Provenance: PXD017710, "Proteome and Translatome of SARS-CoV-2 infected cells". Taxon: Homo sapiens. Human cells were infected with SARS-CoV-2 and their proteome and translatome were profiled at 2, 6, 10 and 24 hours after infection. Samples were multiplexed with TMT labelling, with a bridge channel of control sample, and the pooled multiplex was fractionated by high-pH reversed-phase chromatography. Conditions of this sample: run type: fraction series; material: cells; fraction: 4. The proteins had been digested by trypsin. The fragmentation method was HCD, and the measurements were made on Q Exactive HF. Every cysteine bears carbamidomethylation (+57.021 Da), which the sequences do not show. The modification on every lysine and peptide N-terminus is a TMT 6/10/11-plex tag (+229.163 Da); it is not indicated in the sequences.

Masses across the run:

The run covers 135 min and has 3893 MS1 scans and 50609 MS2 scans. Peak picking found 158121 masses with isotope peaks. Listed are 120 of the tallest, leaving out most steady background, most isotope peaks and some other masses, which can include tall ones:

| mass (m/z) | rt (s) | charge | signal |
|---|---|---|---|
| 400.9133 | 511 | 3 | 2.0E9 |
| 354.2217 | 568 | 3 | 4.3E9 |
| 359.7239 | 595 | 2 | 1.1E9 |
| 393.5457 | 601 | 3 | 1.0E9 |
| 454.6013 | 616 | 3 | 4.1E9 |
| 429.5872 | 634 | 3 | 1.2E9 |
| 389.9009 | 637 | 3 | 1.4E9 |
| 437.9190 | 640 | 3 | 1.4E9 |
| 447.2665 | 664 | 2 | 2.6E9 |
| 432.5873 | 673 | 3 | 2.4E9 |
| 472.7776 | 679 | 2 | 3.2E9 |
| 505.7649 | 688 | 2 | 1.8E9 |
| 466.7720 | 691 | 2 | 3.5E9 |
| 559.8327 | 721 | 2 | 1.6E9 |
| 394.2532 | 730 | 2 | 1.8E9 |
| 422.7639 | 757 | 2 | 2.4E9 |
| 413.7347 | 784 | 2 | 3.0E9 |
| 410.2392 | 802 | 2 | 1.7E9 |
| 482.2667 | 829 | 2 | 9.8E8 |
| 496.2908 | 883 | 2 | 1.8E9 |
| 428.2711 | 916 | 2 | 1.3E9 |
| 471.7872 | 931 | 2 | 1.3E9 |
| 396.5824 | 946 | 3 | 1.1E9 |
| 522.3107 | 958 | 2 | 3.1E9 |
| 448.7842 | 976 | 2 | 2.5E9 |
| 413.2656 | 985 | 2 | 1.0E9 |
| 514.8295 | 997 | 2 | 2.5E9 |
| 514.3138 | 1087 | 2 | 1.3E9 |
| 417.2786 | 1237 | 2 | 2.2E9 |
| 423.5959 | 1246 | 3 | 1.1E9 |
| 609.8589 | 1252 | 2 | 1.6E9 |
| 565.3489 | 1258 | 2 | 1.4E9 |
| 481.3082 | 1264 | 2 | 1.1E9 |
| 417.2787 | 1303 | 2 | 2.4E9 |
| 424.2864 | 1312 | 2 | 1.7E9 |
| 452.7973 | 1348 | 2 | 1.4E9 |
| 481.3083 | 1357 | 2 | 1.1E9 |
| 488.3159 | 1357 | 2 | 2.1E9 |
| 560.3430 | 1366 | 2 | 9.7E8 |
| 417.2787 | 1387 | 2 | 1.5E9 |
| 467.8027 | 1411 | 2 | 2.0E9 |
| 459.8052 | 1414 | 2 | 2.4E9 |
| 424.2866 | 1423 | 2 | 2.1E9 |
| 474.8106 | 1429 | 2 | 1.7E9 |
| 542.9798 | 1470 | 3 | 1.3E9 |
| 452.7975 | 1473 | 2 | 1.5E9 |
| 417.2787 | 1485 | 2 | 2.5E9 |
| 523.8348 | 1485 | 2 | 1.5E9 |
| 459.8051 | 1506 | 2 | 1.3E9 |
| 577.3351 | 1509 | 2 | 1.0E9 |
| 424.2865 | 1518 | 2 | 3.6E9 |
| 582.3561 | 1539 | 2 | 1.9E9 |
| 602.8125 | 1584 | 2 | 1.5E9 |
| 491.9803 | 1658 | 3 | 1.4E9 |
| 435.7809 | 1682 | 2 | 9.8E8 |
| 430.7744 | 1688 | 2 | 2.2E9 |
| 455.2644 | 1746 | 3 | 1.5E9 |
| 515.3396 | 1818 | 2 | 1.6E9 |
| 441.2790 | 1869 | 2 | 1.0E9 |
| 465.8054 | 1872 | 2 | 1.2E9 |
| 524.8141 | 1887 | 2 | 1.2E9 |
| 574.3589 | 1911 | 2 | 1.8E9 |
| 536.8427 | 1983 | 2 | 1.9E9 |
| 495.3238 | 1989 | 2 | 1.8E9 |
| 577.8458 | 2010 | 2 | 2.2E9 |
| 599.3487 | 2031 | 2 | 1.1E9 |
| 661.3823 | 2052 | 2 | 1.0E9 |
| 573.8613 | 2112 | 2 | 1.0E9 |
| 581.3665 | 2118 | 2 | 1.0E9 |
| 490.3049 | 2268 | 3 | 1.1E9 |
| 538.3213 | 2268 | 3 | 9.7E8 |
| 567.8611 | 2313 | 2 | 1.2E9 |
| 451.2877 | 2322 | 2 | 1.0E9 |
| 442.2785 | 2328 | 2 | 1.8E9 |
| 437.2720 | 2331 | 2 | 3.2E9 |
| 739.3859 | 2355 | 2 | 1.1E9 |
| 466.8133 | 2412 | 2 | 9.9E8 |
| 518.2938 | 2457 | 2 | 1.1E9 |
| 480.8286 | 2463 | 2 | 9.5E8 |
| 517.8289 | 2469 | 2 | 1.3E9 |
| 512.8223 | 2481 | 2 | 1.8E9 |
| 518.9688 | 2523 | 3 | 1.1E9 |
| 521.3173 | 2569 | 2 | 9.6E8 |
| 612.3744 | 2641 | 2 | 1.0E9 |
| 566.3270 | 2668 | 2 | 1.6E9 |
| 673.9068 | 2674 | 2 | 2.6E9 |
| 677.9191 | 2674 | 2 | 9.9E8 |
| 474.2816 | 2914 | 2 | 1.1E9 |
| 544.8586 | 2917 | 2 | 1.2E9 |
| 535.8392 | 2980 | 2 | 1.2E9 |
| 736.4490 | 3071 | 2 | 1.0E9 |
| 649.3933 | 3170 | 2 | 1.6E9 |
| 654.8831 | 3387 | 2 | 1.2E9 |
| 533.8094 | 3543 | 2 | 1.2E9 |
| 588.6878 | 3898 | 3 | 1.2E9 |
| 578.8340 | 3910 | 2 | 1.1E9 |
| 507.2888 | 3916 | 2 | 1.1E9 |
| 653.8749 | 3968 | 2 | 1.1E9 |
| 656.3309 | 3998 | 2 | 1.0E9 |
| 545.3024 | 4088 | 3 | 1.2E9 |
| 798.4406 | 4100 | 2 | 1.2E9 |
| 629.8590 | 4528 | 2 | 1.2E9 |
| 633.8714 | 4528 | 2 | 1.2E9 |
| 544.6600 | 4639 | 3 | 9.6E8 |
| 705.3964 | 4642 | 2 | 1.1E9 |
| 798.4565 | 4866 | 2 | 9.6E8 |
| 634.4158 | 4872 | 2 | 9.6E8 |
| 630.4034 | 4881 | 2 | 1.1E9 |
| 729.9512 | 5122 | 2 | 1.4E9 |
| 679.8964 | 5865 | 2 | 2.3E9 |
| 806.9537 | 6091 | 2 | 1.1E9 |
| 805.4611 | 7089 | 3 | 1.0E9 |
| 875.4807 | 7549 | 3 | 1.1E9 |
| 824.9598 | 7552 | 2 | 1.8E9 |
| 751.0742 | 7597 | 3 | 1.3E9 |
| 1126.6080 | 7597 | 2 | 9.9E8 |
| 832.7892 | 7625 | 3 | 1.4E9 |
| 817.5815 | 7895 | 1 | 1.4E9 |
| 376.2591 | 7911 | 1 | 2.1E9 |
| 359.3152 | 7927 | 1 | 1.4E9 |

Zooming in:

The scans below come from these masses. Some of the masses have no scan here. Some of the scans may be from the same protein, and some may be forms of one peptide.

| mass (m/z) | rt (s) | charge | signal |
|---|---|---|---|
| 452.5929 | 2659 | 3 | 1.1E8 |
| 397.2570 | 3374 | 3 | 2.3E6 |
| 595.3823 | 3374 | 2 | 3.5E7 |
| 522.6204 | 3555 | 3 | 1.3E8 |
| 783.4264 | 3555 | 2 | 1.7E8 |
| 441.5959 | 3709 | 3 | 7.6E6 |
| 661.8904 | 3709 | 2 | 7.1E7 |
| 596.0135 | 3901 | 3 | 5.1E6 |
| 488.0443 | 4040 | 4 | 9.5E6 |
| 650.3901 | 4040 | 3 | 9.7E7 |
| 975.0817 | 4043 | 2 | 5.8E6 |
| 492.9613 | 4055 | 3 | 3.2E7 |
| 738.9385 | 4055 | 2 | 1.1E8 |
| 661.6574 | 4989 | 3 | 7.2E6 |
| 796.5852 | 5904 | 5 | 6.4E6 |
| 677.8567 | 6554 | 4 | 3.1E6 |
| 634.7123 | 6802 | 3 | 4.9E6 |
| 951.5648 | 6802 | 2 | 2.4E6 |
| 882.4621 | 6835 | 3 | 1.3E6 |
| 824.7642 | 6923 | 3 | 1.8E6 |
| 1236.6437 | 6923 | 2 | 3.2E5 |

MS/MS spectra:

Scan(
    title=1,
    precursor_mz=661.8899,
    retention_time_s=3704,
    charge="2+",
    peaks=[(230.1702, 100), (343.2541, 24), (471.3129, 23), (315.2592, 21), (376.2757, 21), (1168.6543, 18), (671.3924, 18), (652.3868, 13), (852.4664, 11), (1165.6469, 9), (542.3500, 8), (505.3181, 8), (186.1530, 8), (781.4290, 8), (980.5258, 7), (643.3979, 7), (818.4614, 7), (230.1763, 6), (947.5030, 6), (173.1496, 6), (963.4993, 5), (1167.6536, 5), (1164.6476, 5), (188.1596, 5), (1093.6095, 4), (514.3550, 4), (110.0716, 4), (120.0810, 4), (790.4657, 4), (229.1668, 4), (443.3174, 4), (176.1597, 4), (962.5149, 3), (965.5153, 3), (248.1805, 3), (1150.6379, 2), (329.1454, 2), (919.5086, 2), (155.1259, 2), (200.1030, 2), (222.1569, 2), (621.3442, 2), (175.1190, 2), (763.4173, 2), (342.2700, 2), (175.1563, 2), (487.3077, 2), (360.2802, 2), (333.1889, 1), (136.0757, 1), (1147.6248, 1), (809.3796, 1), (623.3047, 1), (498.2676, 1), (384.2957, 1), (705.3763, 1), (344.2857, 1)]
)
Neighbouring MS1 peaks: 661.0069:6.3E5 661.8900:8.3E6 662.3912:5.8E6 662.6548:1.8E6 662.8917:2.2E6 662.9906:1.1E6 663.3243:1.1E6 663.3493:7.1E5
Ions assigned: imm(F) (120.0810) | int QA (200.1030) | cleaved tag (230.1702) | a1 (315.2592) | int QAE (329.1454) | b1 (343.2541) | y1 (376.2757) | a2 (443.3174) | b2 (471.3129) | y2-H2O (487.3077) | y2 (505.3181) | a3 (514.3550) | b3 (542.3500) | a4 (643.3979) | y3 (652.3868) | b4 (671.3924) | y4-H2O (763.4173) | y4 (781.4290) | a5 (790.4657) | b5 (818.4614) | y5 (852.4664) | a6 (919.5086) | b6 (947.5030) | y6-H2O (962.5149) | y6-NH3 (963.4993) | y6 (980.5258)
Peptide: IQAEFEK
Probability: 0.99
Next best: nothing close
From: Splicing factor 3A subunit 3 (SF3A3, Q12874)

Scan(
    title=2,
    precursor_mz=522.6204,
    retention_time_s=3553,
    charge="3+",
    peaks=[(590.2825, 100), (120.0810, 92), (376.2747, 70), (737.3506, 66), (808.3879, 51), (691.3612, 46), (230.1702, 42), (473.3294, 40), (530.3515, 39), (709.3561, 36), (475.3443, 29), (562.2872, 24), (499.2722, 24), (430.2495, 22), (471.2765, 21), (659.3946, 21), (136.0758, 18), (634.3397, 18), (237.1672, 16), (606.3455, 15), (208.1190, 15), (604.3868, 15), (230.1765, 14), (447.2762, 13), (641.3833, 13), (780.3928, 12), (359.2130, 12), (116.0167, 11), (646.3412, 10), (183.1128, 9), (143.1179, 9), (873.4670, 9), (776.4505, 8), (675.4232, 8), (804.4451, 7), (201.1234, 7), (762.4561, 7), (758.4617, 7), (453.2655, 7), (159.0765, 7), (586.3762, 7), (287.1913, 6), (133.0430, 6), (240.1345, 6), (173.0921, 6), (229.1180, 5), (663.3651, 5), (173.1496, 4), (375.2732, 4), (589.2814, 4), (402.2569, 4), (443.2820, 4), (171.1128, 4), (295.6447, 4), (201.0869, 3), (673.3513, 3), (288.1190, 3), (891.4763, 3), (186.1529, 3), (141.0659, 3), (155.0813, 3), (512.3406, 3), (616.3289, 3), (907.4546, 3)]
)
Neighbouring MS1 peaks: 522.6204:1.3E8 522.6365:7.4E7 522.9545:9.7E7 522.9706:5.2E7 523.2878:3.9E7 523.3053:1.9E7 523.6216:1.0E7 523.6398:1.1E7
Ions assigned: imm(F) (120.0810) | imm(C(cam)) (133.0430) | int AV-CO (143.1179) | int GP (155.0813) | int AV (171.1128) | int VE-CO (201.1234) | int VE (229.1180) | cleaved tag (230.1702) | y2++ (237.1672) | b1 (359.2130) | y1 (376.2747) | a2 (402.2569) | b2 (430.2495) | y2 (473.3294) | y3-H2O (512.3406) | y3 (530.3515) | a3 (562.2872) | b3 (590.2825) | y4-H2O (641.3833) | y4 (659.3946) | a4 (709.3561) | b4 (737.3506) | y5 (758.4617) | a5 (780.3928) | b5 (808.3879) | b6 (907.4546)
Peptide: EACFAVEGPK
Probability: 0.99
Next best: nothing close
From: Albumin (ALB, P02769, Bos taurus), a common contaminant
Probable second peptide in the scan: GPSYGLSAEVK (3+), giving b3 (471.2765) | y2 (475.3443) | y3 (604.3868) | b4 (634.3397) | y4 (675.4232) | b5 (691.3612) | y5 (762.4561) | b6 (804.4451) | b7 (891.4763)

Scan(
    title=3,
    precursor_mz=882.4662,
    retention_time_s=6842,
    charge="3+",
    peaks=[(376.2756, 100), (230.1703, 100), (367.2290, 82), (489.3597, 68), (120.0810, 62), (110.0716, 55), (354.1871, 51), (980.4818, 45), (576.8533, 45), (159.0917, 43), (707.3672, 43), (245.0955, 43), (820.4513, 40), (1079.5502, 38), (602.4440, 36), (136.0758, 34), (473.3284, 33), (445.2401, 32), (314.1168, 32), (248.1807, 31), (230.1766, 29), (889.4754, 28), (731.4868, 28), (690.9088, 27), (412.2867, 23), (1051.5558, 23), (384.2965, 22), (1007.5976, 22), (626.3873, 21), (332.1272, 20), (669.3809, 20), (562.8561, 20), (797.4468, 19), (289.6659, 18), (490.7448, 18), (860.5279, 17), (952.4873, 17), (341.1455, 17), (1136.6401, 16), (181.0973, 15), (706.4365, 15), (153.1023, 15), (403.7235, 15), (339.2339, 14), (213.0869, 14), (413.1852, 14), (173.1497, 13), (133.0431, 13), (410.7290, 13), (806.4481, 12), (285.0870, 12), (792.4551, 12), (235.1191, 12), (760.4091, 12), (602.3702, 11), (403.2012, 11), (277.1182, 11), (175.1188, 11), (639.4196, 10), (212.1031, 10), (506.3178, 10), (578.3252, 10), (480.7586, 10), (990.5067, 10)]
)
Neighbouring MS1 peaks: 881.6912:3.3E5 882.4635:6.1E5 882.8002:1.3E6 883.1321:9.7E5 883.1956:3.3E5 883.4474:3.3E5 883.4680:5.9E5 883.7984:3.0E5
Ions assigned: imm(H) (110.0716) | imm(F) (120.0810) | imm(C(cam)) (133.0431) | int PN (212.1031) | cleaved tag (230.1703) | int PM[+15.9949] (245.0955) | int EF (277.1182) | b3++ (289.6659) | int PM[+15.9949]S-H2O (314.1168) | int PM[+15.9949]S (332.1272) | a1 (339.2339) | int PNE (341.1455) | b4++ (354.1871) | b1 (367.2290) | y1 (376.2756) | b5++ (410.7290) | y2 (489.3597) | b6++ (490.7448) | b3 (578.3252) | y3 (602.4440) | b4 (707.3672) | y4 (731.4868) | a5 (792.4551) | b5 (820.4513) | y5 (860.5279) | a6 (952.4873) | b6 (980.4818) | y6 (1007.5976) | a7 (1051.5558) | b7 (1079.5502) | y7 (1136.6401)
Peptide: HPNEICVPM[+15.9949]SVEFEELLK
Probability: 0.99
Next best: nothing close
From: Splicing factor 3A subunit 3 (SF3A3, Q12874)

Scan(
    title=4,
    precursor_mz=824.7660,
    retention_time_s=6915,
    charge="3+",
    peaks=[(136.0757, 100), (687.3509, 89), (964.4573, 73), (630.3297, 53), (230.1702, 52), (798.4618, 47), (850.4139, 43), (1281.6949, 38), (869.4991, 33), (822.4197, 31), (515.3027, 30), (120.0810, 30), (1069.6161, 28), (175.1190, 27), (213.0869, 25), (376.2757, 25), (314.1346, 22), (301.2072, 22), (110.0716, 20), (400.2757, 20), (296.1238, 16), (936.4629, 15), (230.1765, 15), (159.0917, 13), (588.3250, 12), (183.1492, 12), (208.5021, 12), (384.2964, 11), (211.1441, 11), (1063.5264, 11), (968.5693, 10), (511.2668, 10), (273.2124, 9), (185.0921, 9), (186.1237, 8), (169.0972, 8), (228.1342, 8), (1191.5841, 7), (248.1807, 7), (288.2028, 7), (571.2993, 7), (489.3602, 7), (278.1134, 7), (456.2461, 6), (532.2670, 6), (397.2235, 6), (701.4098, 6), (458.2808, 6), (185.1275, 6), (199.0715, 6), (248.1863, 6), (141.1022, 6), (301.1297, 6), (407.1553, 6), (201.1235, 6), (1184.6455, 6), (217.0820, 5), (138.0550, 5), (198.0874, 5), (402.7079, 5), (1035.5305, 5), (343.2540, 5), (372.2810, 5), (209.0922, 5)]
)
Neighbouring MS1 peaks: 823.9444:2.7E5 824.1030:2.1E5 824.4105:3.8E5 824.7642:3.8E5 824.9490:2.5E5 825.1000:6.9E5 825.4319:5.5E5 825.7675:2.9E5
Ions assigned: imm(Y) (136.0757) | int AP-CO (141.1022) | imm(W) (159.0917) | int AP (169.0972) | y1 (175.1190) | int PI-CO (183.1492) | int PD-CO (185.0921) | int DT-H2O (199.0715) | int TV (201.1235) | int PI (211.1441) | int PD (213.0869) | int DT (217.0820) | int VQ (228.1342) | cleaved tag (230.1702) | a1 (273.2124) | int YN (278.1134) | y2 (288.2028) | int PDT-H2O (296.1238) | int WN (301.1297) | b1 (301.2072) | int PDT (314.1346) | a2 (372.2810) | int PIW (397.2235) | b2 (400.2757) | int PIWN (511.2668) | b3 (515.3027) | y4-NH3 (571.2993) | y4 (588.3250) | b4 (630.3297) | b5 (687.3509) | y5 (701.4098) | y6 (798.4618) | a6 (822.4197) | b6 (850.4139) | y7 (869.4991) | a7 (936.4629) | b7 (964.4573) | y8 (968.5693) | a8 (1035.5305) | b8 (1063.5264) | y9 (1069.6161) | y10 (1184.6455) | b9 (1191.5841) | y11 (1281.6949)
Peptide: AVDDGYNVQPDTVAPIWNLR
Probability: 0.99
Next best: nothing close
From: Sulfite oxidase, mitochondrial (SUOX, P51687)

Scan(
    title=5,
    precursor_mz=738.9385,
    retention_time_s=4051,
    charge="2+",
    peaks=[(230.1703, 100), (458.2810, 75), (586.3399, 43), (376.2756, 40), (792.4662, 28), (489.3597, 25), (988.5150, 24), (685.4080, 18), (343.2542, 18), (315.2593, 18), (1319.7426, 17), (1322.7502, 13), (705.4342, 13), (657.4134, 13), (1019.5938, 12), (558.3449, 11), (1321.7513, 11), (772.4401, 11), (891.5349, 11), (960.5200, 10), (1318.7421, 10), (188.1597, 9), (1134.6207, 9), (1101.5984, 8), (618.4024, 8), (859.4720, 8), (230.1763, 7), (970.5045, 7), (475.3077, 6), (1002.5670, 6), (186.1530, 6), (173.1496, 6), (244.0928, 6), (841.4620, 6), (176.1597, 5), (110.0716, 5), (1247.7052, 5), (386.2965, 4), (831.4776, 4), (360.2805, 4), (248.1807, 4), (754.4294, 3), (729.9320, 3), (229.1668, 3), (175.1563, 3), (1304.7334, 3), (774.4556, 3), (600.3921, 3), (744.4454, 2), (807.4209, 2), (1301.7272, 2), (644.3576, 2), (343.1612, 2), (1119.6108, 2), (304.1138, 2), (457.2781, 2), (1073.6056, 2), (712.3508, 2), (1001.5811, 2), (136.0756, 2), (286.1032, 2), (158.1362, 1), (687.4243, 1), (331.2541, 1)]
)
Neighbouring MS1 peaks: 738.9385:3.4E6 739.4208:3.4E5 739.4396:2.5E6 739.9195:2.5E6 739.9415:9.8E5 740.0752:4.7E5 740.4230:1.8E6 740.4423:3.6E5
Ions assigned: cleaved tag (230.1703) | int DQ (244.0928) | int SSE-H2O (286.1032) | int SSE (304.1138) | a1 (315.2593) | int DQV (343.1612) | b1 (343.2542) | y1 (376.2756) | b2 (458.2810) | y2 (489.3597) | a3 (558.3449) | b3 (586.3399) | y3-H2O (600.3921) | y3 (618.4024) | a4 (657.4134) | b4 (685.4080) | y4-H2O (687.4243) | y4 (705.4342) | p-H2O++ (729.9320) | a5 (744.4454) | b5-H2O (754.4294) | b5 (772.4401) | y5-H2O (774.4556) | y5 (792.4662) | a6 (831.4776) | b6-H2O (841.4620) | b6 (859.4720) | y6 (891.5349) | a7 (960.5200) | b7-H2O (970.5045) | b7 (988.5150) | y7-H2O (1001.5811) | y7-NH3 (1002.5670) | y7 (1019.5938) | a8 (1073.6056) | b8 (1101.5984) | y8 (1134.6207)
Peptide: LDQVSSEIK
Probability: 0.99
Next best: nothing close
From: Very-long-chain 3-oxoacyl-CoA reductase (HSD17B12, Q53GQ0)

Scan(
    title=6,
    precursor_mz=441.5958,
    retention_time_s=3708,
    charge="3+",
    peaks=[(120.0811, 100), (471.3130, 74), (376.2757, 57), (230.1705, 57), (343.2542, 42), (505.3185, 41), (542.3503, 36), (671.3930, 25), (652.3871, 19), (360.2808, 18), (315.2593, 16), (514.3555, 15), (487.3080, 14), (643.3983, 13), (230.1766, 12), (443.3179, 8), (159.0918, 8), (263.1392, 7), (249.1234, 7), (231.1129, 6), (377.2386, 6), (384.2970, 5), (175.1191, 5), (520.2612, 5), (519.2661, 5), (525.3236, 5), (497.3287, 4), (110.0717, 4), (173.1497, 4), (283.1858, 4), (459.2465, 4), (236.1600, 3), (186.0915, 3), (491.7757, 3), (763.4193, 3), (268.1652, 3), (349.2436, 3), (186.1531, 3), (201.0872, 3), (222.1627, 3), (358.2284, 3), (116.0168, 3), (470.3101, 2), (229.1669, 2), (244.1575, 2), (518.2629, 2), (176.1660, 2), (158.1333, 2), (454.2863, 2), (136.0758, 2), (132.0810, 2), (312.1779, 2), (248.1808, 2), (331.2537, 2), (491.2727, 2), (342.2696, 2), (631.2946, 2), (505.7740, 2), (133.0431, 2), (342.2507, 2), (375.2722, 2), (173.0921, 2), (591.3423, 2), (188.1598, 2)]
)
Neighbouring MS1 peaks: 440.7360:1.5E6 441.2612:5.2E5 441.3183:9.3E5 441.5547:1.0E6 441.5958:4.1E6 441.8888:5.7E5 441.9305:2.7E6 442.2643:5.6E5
Same neutral mass as scan 1, in a different charge state and at about the same time. Recurring here: scan 1's b1, b2, b3, b4, y1, y2 and y3.
Ions assigned: imm(F) (120.0811) | int AE-CO (173.0921) | int AE (201.0872) | cleaved tag (230.1705) | y2-H2O++ (244.1575) | a1 (315.2593) | b1 (343.2542) | y1 (376.2757) | a2 (443.3179) | b2-NH3 (454.2863) | b2 (471.3130) | y2-H2O (487.3080) | y2 (505.3185) | a3 (514.3555) | b3-NH3 (525.3236) | b3 (542.3503) | a4 (643.3983) | y3 (652.3871) | b4 (671.3930) | y4-H2O (763.4193)
Peptide: IQAEFEK
Probability: 0.99
Next best: nothing close
From: Splicing factor 3A subunit 3 (SF3A3, Q12874)

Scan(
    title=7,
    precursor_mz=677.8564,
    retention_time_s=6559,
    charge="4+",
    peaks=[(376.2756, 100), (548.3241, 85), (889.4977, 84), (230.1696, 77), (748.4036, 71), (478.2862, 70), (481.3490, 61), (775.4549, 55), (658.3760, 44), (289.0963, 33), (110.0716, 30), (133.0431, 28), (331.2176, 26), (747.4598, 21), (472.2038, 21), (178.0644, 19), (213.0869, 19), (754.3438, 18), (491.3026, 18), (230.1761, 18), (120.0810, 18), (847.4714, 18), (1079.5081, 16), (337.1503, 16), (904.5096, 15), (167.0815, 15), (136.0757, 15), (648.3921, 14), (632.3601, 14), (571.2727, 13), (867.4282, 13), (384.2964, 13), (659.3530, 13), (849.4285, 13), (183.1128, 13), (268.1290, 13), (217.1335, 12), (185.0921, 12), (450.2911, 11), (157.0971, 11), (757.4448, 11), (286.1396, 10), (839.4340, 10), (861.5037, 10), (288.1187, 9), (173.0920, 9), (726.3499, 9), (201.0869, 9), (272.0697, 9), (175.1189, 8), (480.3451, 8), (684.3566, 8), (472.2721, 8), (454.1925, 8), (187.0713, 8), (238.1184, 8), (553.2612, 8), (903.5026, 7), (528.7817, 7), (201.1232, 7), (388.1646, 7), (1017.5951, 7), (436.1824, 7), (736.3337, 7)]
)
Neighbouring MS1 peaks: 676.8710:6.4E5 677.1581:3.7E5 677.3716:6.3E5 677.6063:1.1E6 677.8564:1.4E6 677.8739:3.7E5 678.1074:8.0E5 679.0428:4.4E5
Ions assigned: imm(F) (120.0810) | imm(C(cam)) (133.0431) | int PS-CO (157.0971) | int PS-H2O (167.0815) | int AE-CO (173.0920) | int TV-H2O (183.1128) | int PS (185.0921) | int GE (187.0713) | int AE (201.0869) | int TV (201.1232) | cleaved tag (230.1696) | int PST-H2O (268.1290) | int PST (286.1396) | int TGE (288.1187) | int CQ (289.0963) | b1 (331.2176) | y1 (376.2756) | int CQV (388.1646) | a2 (450.2911) | int PSTGE (472.2038) | b2 (478.2862) | y2 (491.3026) | y3 (548.3241) | int PSTGEV (571.2727) | b4-H2O (658.3760) | y4-H2O (659.3530) | a5 (747.4598) | y5 (748.4036) | b5-H2O (757.4448) | b5 (775.4549) | y6 (847.4714) | a6 (861.5037) | b6 (889.4977)
Peptide: TFPTVNPSTGEVICQVAEGDK via the M+1 peak
Probability: 0.90
Next best: nothing close
From: Aldehyde dehydrogenase, mitochondrial (ALDH2, P05091)

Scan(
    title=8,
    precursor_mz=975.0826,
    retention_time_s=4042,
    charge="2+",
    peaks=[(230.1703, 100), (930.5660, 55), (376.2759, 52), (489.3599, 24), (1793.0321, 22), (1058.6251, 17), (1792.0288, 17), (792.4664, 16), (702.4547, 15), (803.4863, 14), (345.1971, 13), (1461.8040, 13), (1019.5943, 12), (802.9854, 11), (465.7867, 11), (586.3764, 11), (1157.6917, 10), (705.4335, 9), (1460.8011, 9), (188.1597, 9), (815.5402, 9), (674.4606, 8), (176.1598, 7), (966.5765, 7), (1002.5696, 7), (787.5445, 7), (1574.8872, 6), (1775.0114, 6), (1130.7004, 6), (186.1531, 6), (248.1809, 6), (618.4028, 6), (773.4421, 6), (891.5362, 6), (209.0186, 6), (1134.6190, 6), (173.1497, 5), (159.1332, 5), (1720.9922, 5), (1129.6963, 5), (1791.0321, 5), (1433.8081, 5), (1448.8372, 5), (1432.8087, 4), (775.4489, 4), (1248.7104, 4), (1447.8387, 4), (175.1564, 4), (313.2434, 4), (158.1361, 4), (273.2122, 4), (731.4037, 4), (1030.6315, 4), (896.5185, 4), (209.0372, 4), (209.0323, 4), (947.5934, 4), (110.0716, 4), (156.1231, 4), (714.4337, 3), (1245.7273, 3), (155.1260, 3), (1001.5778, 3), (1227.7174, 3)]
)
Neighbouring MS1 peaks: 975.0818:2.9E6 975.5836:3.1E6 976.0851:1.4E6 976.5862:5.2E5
Compared with scan 5, the neutral mass is about 472.29 Da heavier. The peaks in common include scan 5's y1, y2, y3, y4, y5, y6, y7 and y8. Shifted by that mass: scan 5's b1 to 815.5402 (b3 here), b2 to 930.5660 (b4 here), b3 to 1058.6251 (b5 here), b4 to 1157.6917 (b6 here), b7 to 1460.8011 (b9 here).
Ions assigned: cleaved tag (230.1703) | b1 (345.1971) | y1 (376.2759) | y2 (489.3599) | int KLD (586.3764) | y3 (618.4028) | a2 (674.4606) | b2 (702.4547) | y4 (705.4335) | int KLDQ (714.4337) | a3 (787.5445) | y5 (792.4664) | y10++ (802.9854) | y10++ 13C (803.4863) | b3 (815.5402) | y6 (891.5362) | b4 (930.5660) | y7-H2O (1001.5778) | y7-NH3 (1002.5696) | y7 (1019.5943) | a5 (1030.6315) | b5 (1058.6251) | a6 (1129.6963) | a6 13C (1130.7004) | y8 (1134.6190) | b6 (1157.6917) | a9 (1432.8087) | a9 13C (1433.8081) | b9 (1460.8011) | b9 13C (1461.8040)
Peptide: DKLDQVSSEIK
Probability: 0.99
Next best: nothing close
From: Very-long-chain 3-oxoacyl-CoA reductase (HSD17B12, Q53GQ0)

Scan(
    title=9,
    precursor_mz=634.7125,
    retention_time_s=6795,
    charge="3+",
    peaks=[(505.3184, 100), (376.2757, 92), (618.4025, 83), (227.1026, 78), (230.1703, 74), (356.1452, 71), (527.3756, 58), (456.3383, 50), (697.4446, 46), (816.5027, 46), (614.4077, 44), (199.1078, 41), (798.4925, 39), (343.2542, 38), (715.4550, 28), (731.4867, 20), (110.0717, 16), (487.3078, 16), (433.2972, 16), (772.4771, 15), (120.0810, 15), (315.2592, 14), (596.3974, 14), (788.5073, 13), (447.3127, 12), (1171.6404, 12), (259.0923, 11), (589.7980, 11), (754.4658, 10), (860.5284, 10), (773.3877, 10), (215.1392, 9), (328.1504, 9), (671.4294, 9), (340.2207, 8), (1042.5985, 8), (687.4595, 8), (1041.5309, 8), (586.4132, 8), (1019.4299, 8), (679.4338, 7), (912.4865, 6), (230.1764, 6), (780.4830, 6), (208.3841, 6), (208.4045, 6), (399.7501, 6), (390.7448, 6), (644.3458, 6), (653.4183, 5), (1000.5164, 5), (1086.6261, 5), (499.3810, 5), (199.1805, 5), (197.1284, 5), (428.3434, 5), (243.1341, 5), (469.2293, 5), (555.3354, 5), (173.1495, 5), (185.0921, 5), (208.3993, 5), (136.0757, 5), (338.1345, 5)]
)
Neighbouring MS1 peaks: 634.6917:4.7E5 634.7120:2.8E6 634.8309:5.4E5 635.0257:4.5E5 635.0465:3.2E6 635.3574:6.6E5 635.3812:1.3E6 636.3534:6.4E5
Ions assigned: int TP (199.1078) | int EI-CO (215.1392) | int PE (227.1026) | cleaved tag (230.1703) | int EI (243.1341) | int EE (259.0923) | a1 (315.2592) | int TPE (328.1504) | int PEE-H2O (338.1345) | b1 (343.2542) | int PEE (356.1452) | y1 (376.2757) | a2 (428.3434) | b2 (456.3383) | int PEEI (469.2293) | y2-H2O (487.3078) | a3 (499.3810) | y2 (505.3184) | b3 (527.3756) | a4 (586.4132) | b4-H2O (596.3974) | b4 (614.4077) | y3 (618.4025) | a5 (687.4595) | b5-H2O (697.4446) | b5 (715.4550) | y4 (731.4867) | a6 (788.5073) | b6-H2O (798.4925) | b6 (816.5027) | y5 (860.5284) | b8 (1042.5985) | y7 (1086.6261) | b9 (1171.6404)
Peptide: LLASTTPEEILEK
Probability: 0.99
Next best: nothing close
From: UPF0235 protein C15orf40 (C15orf40, Q8WUR7)

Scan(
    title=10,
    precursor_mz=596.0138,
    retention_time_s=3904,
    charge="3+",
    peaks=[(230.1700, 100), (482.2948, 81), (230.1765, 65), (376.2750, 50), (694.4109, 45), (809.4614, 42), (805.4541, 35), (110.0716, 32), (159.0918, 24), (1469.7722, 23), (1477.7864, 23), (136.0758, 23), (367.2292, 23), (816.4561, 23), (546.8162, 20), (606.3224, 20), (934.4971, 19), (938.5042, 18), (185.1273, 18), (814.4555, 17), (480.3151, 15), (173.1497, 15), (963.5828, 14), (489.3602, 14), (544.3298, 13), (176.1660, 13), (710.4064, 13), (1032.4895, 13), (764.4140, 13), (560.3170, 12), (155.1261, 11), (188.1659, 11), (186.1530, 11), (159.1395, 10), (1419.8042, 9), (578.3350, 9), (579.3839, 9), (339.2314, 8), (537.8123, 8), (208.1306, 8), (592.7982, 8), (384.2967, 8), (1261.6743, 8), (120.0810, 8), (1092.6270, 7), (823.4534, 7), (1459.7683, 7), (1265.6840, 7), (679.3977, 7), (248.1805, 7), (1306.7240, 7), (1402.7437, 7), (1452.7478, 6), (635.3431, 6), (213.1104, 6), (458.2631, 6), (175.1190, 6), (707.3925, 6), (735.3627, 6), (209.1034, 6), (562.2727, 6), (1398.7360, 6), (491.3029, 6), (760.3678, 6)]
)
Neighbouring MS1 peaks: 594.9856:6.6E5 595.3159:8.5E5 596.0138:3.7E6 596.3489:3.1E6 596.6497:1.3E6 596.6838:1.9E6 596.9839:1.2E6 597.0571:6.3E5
Ions assigned: no ion series assigned
Peptide: unassigned

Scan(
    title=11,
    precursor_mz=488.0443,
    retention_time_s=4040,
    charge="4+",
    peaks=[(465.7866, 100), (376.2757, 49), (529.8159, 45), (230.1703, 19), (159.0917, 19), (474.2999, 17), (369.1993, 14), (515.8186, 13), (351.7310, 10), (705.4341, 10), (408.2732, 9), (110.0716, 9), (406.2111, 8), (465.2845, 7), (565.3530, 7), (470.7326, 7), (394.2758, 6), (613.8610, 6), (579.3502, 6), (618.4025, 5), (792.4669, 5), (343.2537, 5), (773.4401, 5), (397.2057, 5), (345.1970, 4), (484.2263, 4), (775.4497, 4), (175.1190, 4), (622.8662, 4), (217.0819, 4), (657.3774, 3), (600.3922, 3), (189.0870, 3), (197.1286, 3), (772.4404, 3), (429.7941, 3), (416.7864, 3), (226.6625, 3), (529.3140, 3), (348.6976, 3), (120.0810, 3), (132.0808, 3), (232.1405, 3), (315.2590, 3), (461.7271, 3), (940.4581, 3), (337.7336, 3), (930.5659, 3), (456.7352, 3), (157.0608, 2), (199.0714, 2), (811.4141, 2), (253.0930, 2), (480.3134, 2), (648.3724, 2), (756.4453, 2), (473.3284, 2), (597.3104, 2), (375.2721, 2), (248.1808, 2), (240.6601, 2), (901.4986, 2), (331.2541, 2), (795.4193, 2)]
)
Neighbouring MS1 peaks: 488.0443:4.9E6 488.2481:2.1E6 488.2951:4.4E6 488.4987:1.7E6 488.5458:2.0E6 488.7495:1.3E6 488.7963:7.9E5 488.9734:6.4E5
Same neutral mass as scan 8, at another charge and at about the same time. Shared peaks include scan 8's b1, b4, y1, y3, y4 and y5.
Ions assigned: int SE-CO (189.0870) | int SE-H2O (199.0714) | int SE (217.0819) | cleaved tag (230.1703) | b1 (345.1970) | b2++ (351.7310) | y1 (376.2757) | b3++ (408.2732) | b4++ (465.7866) | b5++ (529.8159) | b6++ (579.3502) | y3-H2O (600.3922) | b7-H2O++ (613.8610) | y3 (618.4025) | b7++ (622.8662) | b8-H2O++ (657.3774) | y4 (705.4341) | y5 (792.4669) | b4 (930.5659)
Peptide: DKLDQVSSEIK
Probability: 0.99
Next best: nothing close
From: Very-long-chain 3-oxoacyl-CoA reductase (HSD17B12, Q53GQ0)

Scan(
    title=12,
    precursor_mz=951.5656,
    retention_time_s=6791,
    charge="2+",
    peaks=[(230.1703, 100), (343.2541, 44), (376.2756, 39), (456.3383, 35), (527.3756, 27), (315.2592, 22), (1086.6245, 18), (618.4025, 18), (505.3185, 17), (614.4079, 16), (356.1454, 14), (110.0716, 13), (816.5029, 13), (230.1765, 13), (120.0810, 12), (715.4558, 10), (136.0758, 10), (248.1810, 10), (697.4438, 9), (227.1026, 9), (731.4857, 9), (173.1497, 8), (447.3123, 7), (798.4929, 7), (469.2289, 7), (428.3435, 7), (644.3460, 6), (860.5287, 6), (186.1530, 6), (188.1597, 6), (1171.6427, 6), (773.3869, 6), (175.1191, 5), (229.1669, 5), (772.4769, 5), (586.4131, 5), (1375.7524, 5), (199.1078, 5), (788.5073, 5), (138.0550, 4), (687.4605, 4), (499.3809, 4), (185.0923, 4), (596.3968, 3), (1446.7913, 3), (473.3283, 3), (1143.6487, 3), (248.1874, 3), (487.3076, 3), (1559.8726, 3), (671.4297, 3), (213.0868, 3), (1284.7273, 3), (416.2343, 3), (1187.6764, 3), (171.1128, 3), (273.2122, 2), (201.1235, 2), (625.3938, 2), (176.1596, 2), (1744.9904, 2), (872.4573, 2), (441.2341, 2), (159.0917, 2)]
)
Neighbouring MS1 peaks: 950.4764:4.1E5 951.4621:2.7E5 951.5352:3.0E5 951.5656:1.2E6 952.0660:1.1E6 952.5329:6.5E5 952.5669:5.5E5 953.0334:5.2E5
The same neutral mass as scan 9, at another charge and at about the same time. Shared peaks include scan 9's b6, b9, y1, y2, y3, y4, y5 and y7.
Ions assigned: int TP-CO (171.1128) | int TP (199.1078) | int PE (227.1026) | cleaved tag (230.1703) | a1 (315.2592) | b1 (343.2541) | int PEE (356.1454) | y1 (376.2756) | a2 (428.3435) | b2 (456.3383) | int PEEI (469.2289) | y2-H2O (487.3076) | a3 (499.3809) | y2 (505.3185) | b3 (527.3756) | a4 (586.4131) | b4-H2O (596.3968) | b4 (614.4079) | y3 (618.4025) | a5 (687.4605) | b5-H2O (697.4438) | b5 (715.4558) | y4 (731.4857) | a6 (788.5073) | b6-H2O (798.4929) | b6 (816.5029) | y5 (860.5287) | y7 (1086.6245) | a9 (1143.6487) | b9 (1171.6427) | y8 (1187.6764) | b10 (1284.7273) | y10 (1375.7524) | y11 (1446.7913) | y12 (1559.8726)
Peptide: LLASTTPEEILEK
Probability: 0.99
Next best: nothing close
From: UPF0235 protein C15orf40 (C15orf40, Q8WUR7)

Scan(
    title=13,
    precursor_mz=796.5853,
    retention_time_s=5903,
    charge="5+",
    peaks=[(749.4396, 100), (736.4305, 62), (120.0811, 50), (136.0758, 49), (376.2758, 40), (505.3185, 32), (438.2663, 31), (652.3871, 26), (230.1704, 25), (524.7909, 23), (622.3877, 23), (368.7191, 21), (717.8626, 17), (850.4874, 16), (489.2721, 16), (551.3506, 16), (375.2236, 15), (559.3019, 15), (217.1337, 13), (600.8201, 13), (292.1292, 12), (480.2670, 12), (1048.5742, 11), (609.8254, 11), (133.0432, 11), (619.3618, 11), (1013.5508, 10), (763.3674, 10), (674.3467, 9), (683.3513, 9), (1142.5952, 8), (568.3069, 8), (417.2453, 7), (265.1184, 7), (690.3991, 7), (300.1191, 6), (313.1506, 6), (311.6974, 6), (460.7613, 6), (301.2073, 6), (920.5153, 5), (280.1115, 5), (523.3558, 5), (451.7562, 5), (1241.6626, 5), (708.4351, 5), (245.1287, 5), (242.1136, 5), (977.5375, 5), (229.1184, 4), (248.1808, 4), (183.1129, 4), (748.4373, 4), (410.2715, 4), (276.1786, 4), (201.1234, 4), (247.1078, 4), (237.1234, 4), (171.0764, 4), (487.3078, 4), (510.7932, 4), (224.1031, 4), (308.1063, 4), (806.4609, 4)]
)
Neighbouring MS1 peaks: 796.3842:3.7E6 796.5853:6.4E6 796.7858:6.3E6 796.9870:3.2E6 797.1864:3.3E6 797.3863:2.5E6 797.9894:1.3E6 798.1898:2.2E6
Ions assigned: no ion series assigned
Peptide: none found

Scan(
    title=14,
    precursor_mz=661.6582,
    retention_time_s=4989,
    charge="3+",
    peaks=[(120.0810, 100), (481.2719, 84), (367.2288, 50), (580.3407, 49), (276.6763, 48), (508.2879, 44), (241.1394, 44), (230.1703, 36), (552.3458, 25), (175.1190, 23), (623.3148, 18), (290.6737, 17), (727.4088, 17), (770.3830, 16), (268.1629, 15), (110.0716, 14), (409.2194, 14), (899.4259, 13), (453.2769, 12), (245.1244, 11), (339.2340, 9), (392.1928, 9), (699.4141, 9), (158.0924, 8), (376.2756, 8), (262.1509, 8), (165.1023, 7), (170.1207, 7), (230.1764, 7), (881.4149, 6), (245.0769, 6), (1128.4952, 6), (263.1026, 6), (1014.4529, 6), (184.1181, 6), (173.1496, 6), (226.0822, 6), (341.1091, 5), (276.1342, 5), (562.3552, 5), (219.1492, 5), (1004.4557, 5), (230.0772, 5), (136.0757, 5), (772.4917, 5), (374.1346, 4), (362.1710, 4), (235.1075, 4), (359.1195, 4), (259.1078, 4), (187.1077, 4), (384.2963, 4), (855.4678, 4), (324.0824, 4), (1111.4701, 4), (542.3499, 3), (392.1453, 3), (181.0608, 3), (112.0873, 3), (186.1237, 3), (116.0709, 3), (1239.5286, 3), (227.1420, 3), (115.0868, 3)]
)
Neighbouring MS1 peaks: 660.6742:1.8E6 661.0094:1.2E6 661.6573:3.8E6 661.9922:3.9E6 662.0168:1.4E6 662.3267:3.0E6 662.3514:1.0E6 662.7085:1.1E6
Ions assigned: imm(H) (110.0716) | imm(R-NH3) (112.0873) | imm(F) (120.0810) | y1-NH3 (158.0924) | y1 (175.1190) | b1++ (184.1181) | int ND (230.0772) | cleaved tag (230.1703) | int FS (235.1075) | b2++ (241.1394) | int DE (245.0769) | y2-NH3 (245.1244) | y2 (262.1509) | int FD (263.1026) | int FQ (276.1342) | b3++ (290.6737) | a1 (339.2340) | int NDE-H2O (341.1091) | int NDE (359.1195) | int FDV (362.1710) | b1 (367.2288) | int DEF-H2O (374.1346) | int DEF (392.1453) | y3-NH3 (392.1928) | y3 (409.2194) | a2 (453.2769) | b2 (481.2719) | y4 (508.2879) | a3 (552.3458) | b3 (580.3407) | y5 (623.3148) | a4 (699.4141) | b4 (727.4088) | y6 (770.3830) | b5 (855.4678) | y7-H2O (881.4149) | y7 (899.4259) | y8 (1014.4529) | y9-NH3 (1111.4701) | y9 (1128.4952) | y10-NH3 (1239.5286)
Peptide: HNVFQNDEFDVFSR
Probability: 0.99
Next best: nothing close
From: Activating signal cointegrator 1 complex subunit 2 (ASCC2, Q9H1I8)

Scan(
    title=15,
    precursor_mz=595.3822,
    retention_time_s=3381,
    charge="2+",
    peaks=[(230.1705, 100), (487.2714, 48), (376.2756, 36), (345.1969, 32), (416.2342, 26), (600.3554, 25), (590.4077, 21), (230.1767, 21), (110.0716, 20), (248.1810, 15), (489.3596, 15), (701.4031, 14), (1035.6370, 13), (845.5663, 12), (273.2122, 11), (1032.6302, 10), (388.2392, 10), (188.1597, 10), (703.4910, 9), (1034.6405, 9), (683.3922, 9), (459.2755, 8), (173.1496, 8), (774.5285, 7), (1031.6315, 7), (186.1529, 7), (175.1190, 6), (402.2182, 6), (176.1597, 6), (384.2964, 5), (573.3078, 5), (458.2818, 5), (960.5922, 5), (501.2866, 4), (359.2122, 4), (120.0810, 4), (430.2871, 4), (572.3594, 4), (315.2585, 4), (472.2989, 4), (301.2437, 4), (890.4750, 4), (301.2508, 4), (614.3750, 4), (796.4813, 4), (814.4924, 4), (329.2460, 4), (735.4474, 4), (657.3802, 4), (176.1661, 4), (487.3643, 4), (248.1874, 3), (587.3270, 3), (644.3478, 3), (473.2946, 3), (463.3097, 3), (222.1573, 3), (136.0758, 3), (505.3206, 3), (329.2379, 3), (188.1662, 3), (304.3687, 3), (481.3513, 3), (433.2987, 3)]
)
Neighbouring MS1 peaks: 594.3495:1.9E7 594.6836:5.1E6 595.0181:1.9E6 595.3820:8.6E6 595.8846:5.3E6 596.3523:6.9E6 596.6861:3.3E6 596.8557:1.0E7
Ions assigned: cleaved tag (230.1705) | b1 (345.1969) | y1 (376.2756) | a2 (388.2392) | b2 (416.2342) | a3 (459.2755) | b3 (487.2714) | y2 (489.3596) | a4 (572.3594) | y3 (590.4077) | b4 (600.3554) | b5-H2O (683.3922) | b5 (701.4031) | y4 (703.4910) | y5 (774.5285) | b6-H2O (796.4813) | b6 (814.4924) | y6 (845.5663)
Peptide: DAAITLK
Probability: 0.99
Next best: nothing close
From: Rho GTPase-activating protein 1 (ARHGAP1, Q07960)

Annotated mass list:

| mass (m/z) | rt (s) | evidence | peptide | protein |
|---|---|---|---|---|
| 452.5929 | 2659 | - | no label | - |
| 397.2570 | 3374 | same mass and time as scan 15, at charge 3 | DAAITLK | ARHGAP1 |
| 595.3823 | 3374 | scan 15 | DAAITLK | ARHGAP1 |
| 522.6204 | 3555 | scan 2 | EACFAVEGPK | ALB of Bos taurus, a contaminant |
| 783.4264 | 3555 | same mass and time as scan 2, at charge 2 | EACFAVEGPK | ALB of Bos taurus, a contaminant |
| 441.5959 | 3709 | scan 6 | IQAEFEK | SF3A3 |
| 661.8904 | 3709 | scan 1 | IQAEFEK | SF3A3 |
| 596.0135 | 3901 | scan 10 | no label | - |
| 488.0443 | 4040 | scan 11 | DKLDQVSSEIK | HSD17B12 |
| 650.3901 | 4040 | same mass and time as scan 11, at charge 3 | DKLDQVSSEIK | HSD17B12 |
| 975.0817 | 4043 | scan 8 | DKLDQVSSEIK | HSD17B12 |
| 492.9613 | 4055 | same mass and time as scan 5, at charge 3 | LDQVSSEIK | HSD17B12 |
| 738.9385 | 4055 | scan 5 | LDQVSSEIK | HSD17B12 |
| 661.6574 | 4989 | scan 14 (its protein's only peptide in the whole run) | HNVFQNDEFDVFSR | ASCC2 (rests on one peptide) |
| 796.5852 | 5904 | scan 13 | no label | - |
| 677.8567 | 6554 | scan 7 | TFPTVNPSTGEVICQVAEGDK via the M+1 peak | ALDH2 |
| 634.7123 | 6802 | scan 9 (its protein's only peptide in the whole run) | LLASTTPEEILEK | C15orf40 (rests on one peptide) |
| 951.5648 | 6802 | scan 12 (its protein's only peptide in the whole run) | LLASTTPEEILEK | C15orf40 (rests on one peptide) |
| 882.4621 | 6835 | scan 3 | HPNEICVPM[+15.9949]SVEFEELLK | SF3A3 |
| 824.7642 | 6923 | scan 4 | AVDDGYNVQPDTVAPIWNLR | SUOX |
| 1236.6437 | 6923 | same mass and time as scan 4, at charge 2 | AVDDGYNVQPDTVAPIWNLR | SUOX |

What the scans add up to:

- Scans 1, 3 and 6: 2 peptides of Splicing factor 3A subunit 3 (SF3A3, Q12874). These scans cover residues 98-115 and 213-219 of its 501 residues.
- Scans 5, 8 and 11: 2 peptides of Very-long-chain 3-oxoacyl-CoA reductase (HSD17B12, Q53GQ0). These scans cover residues 85-95 of its 312 residues.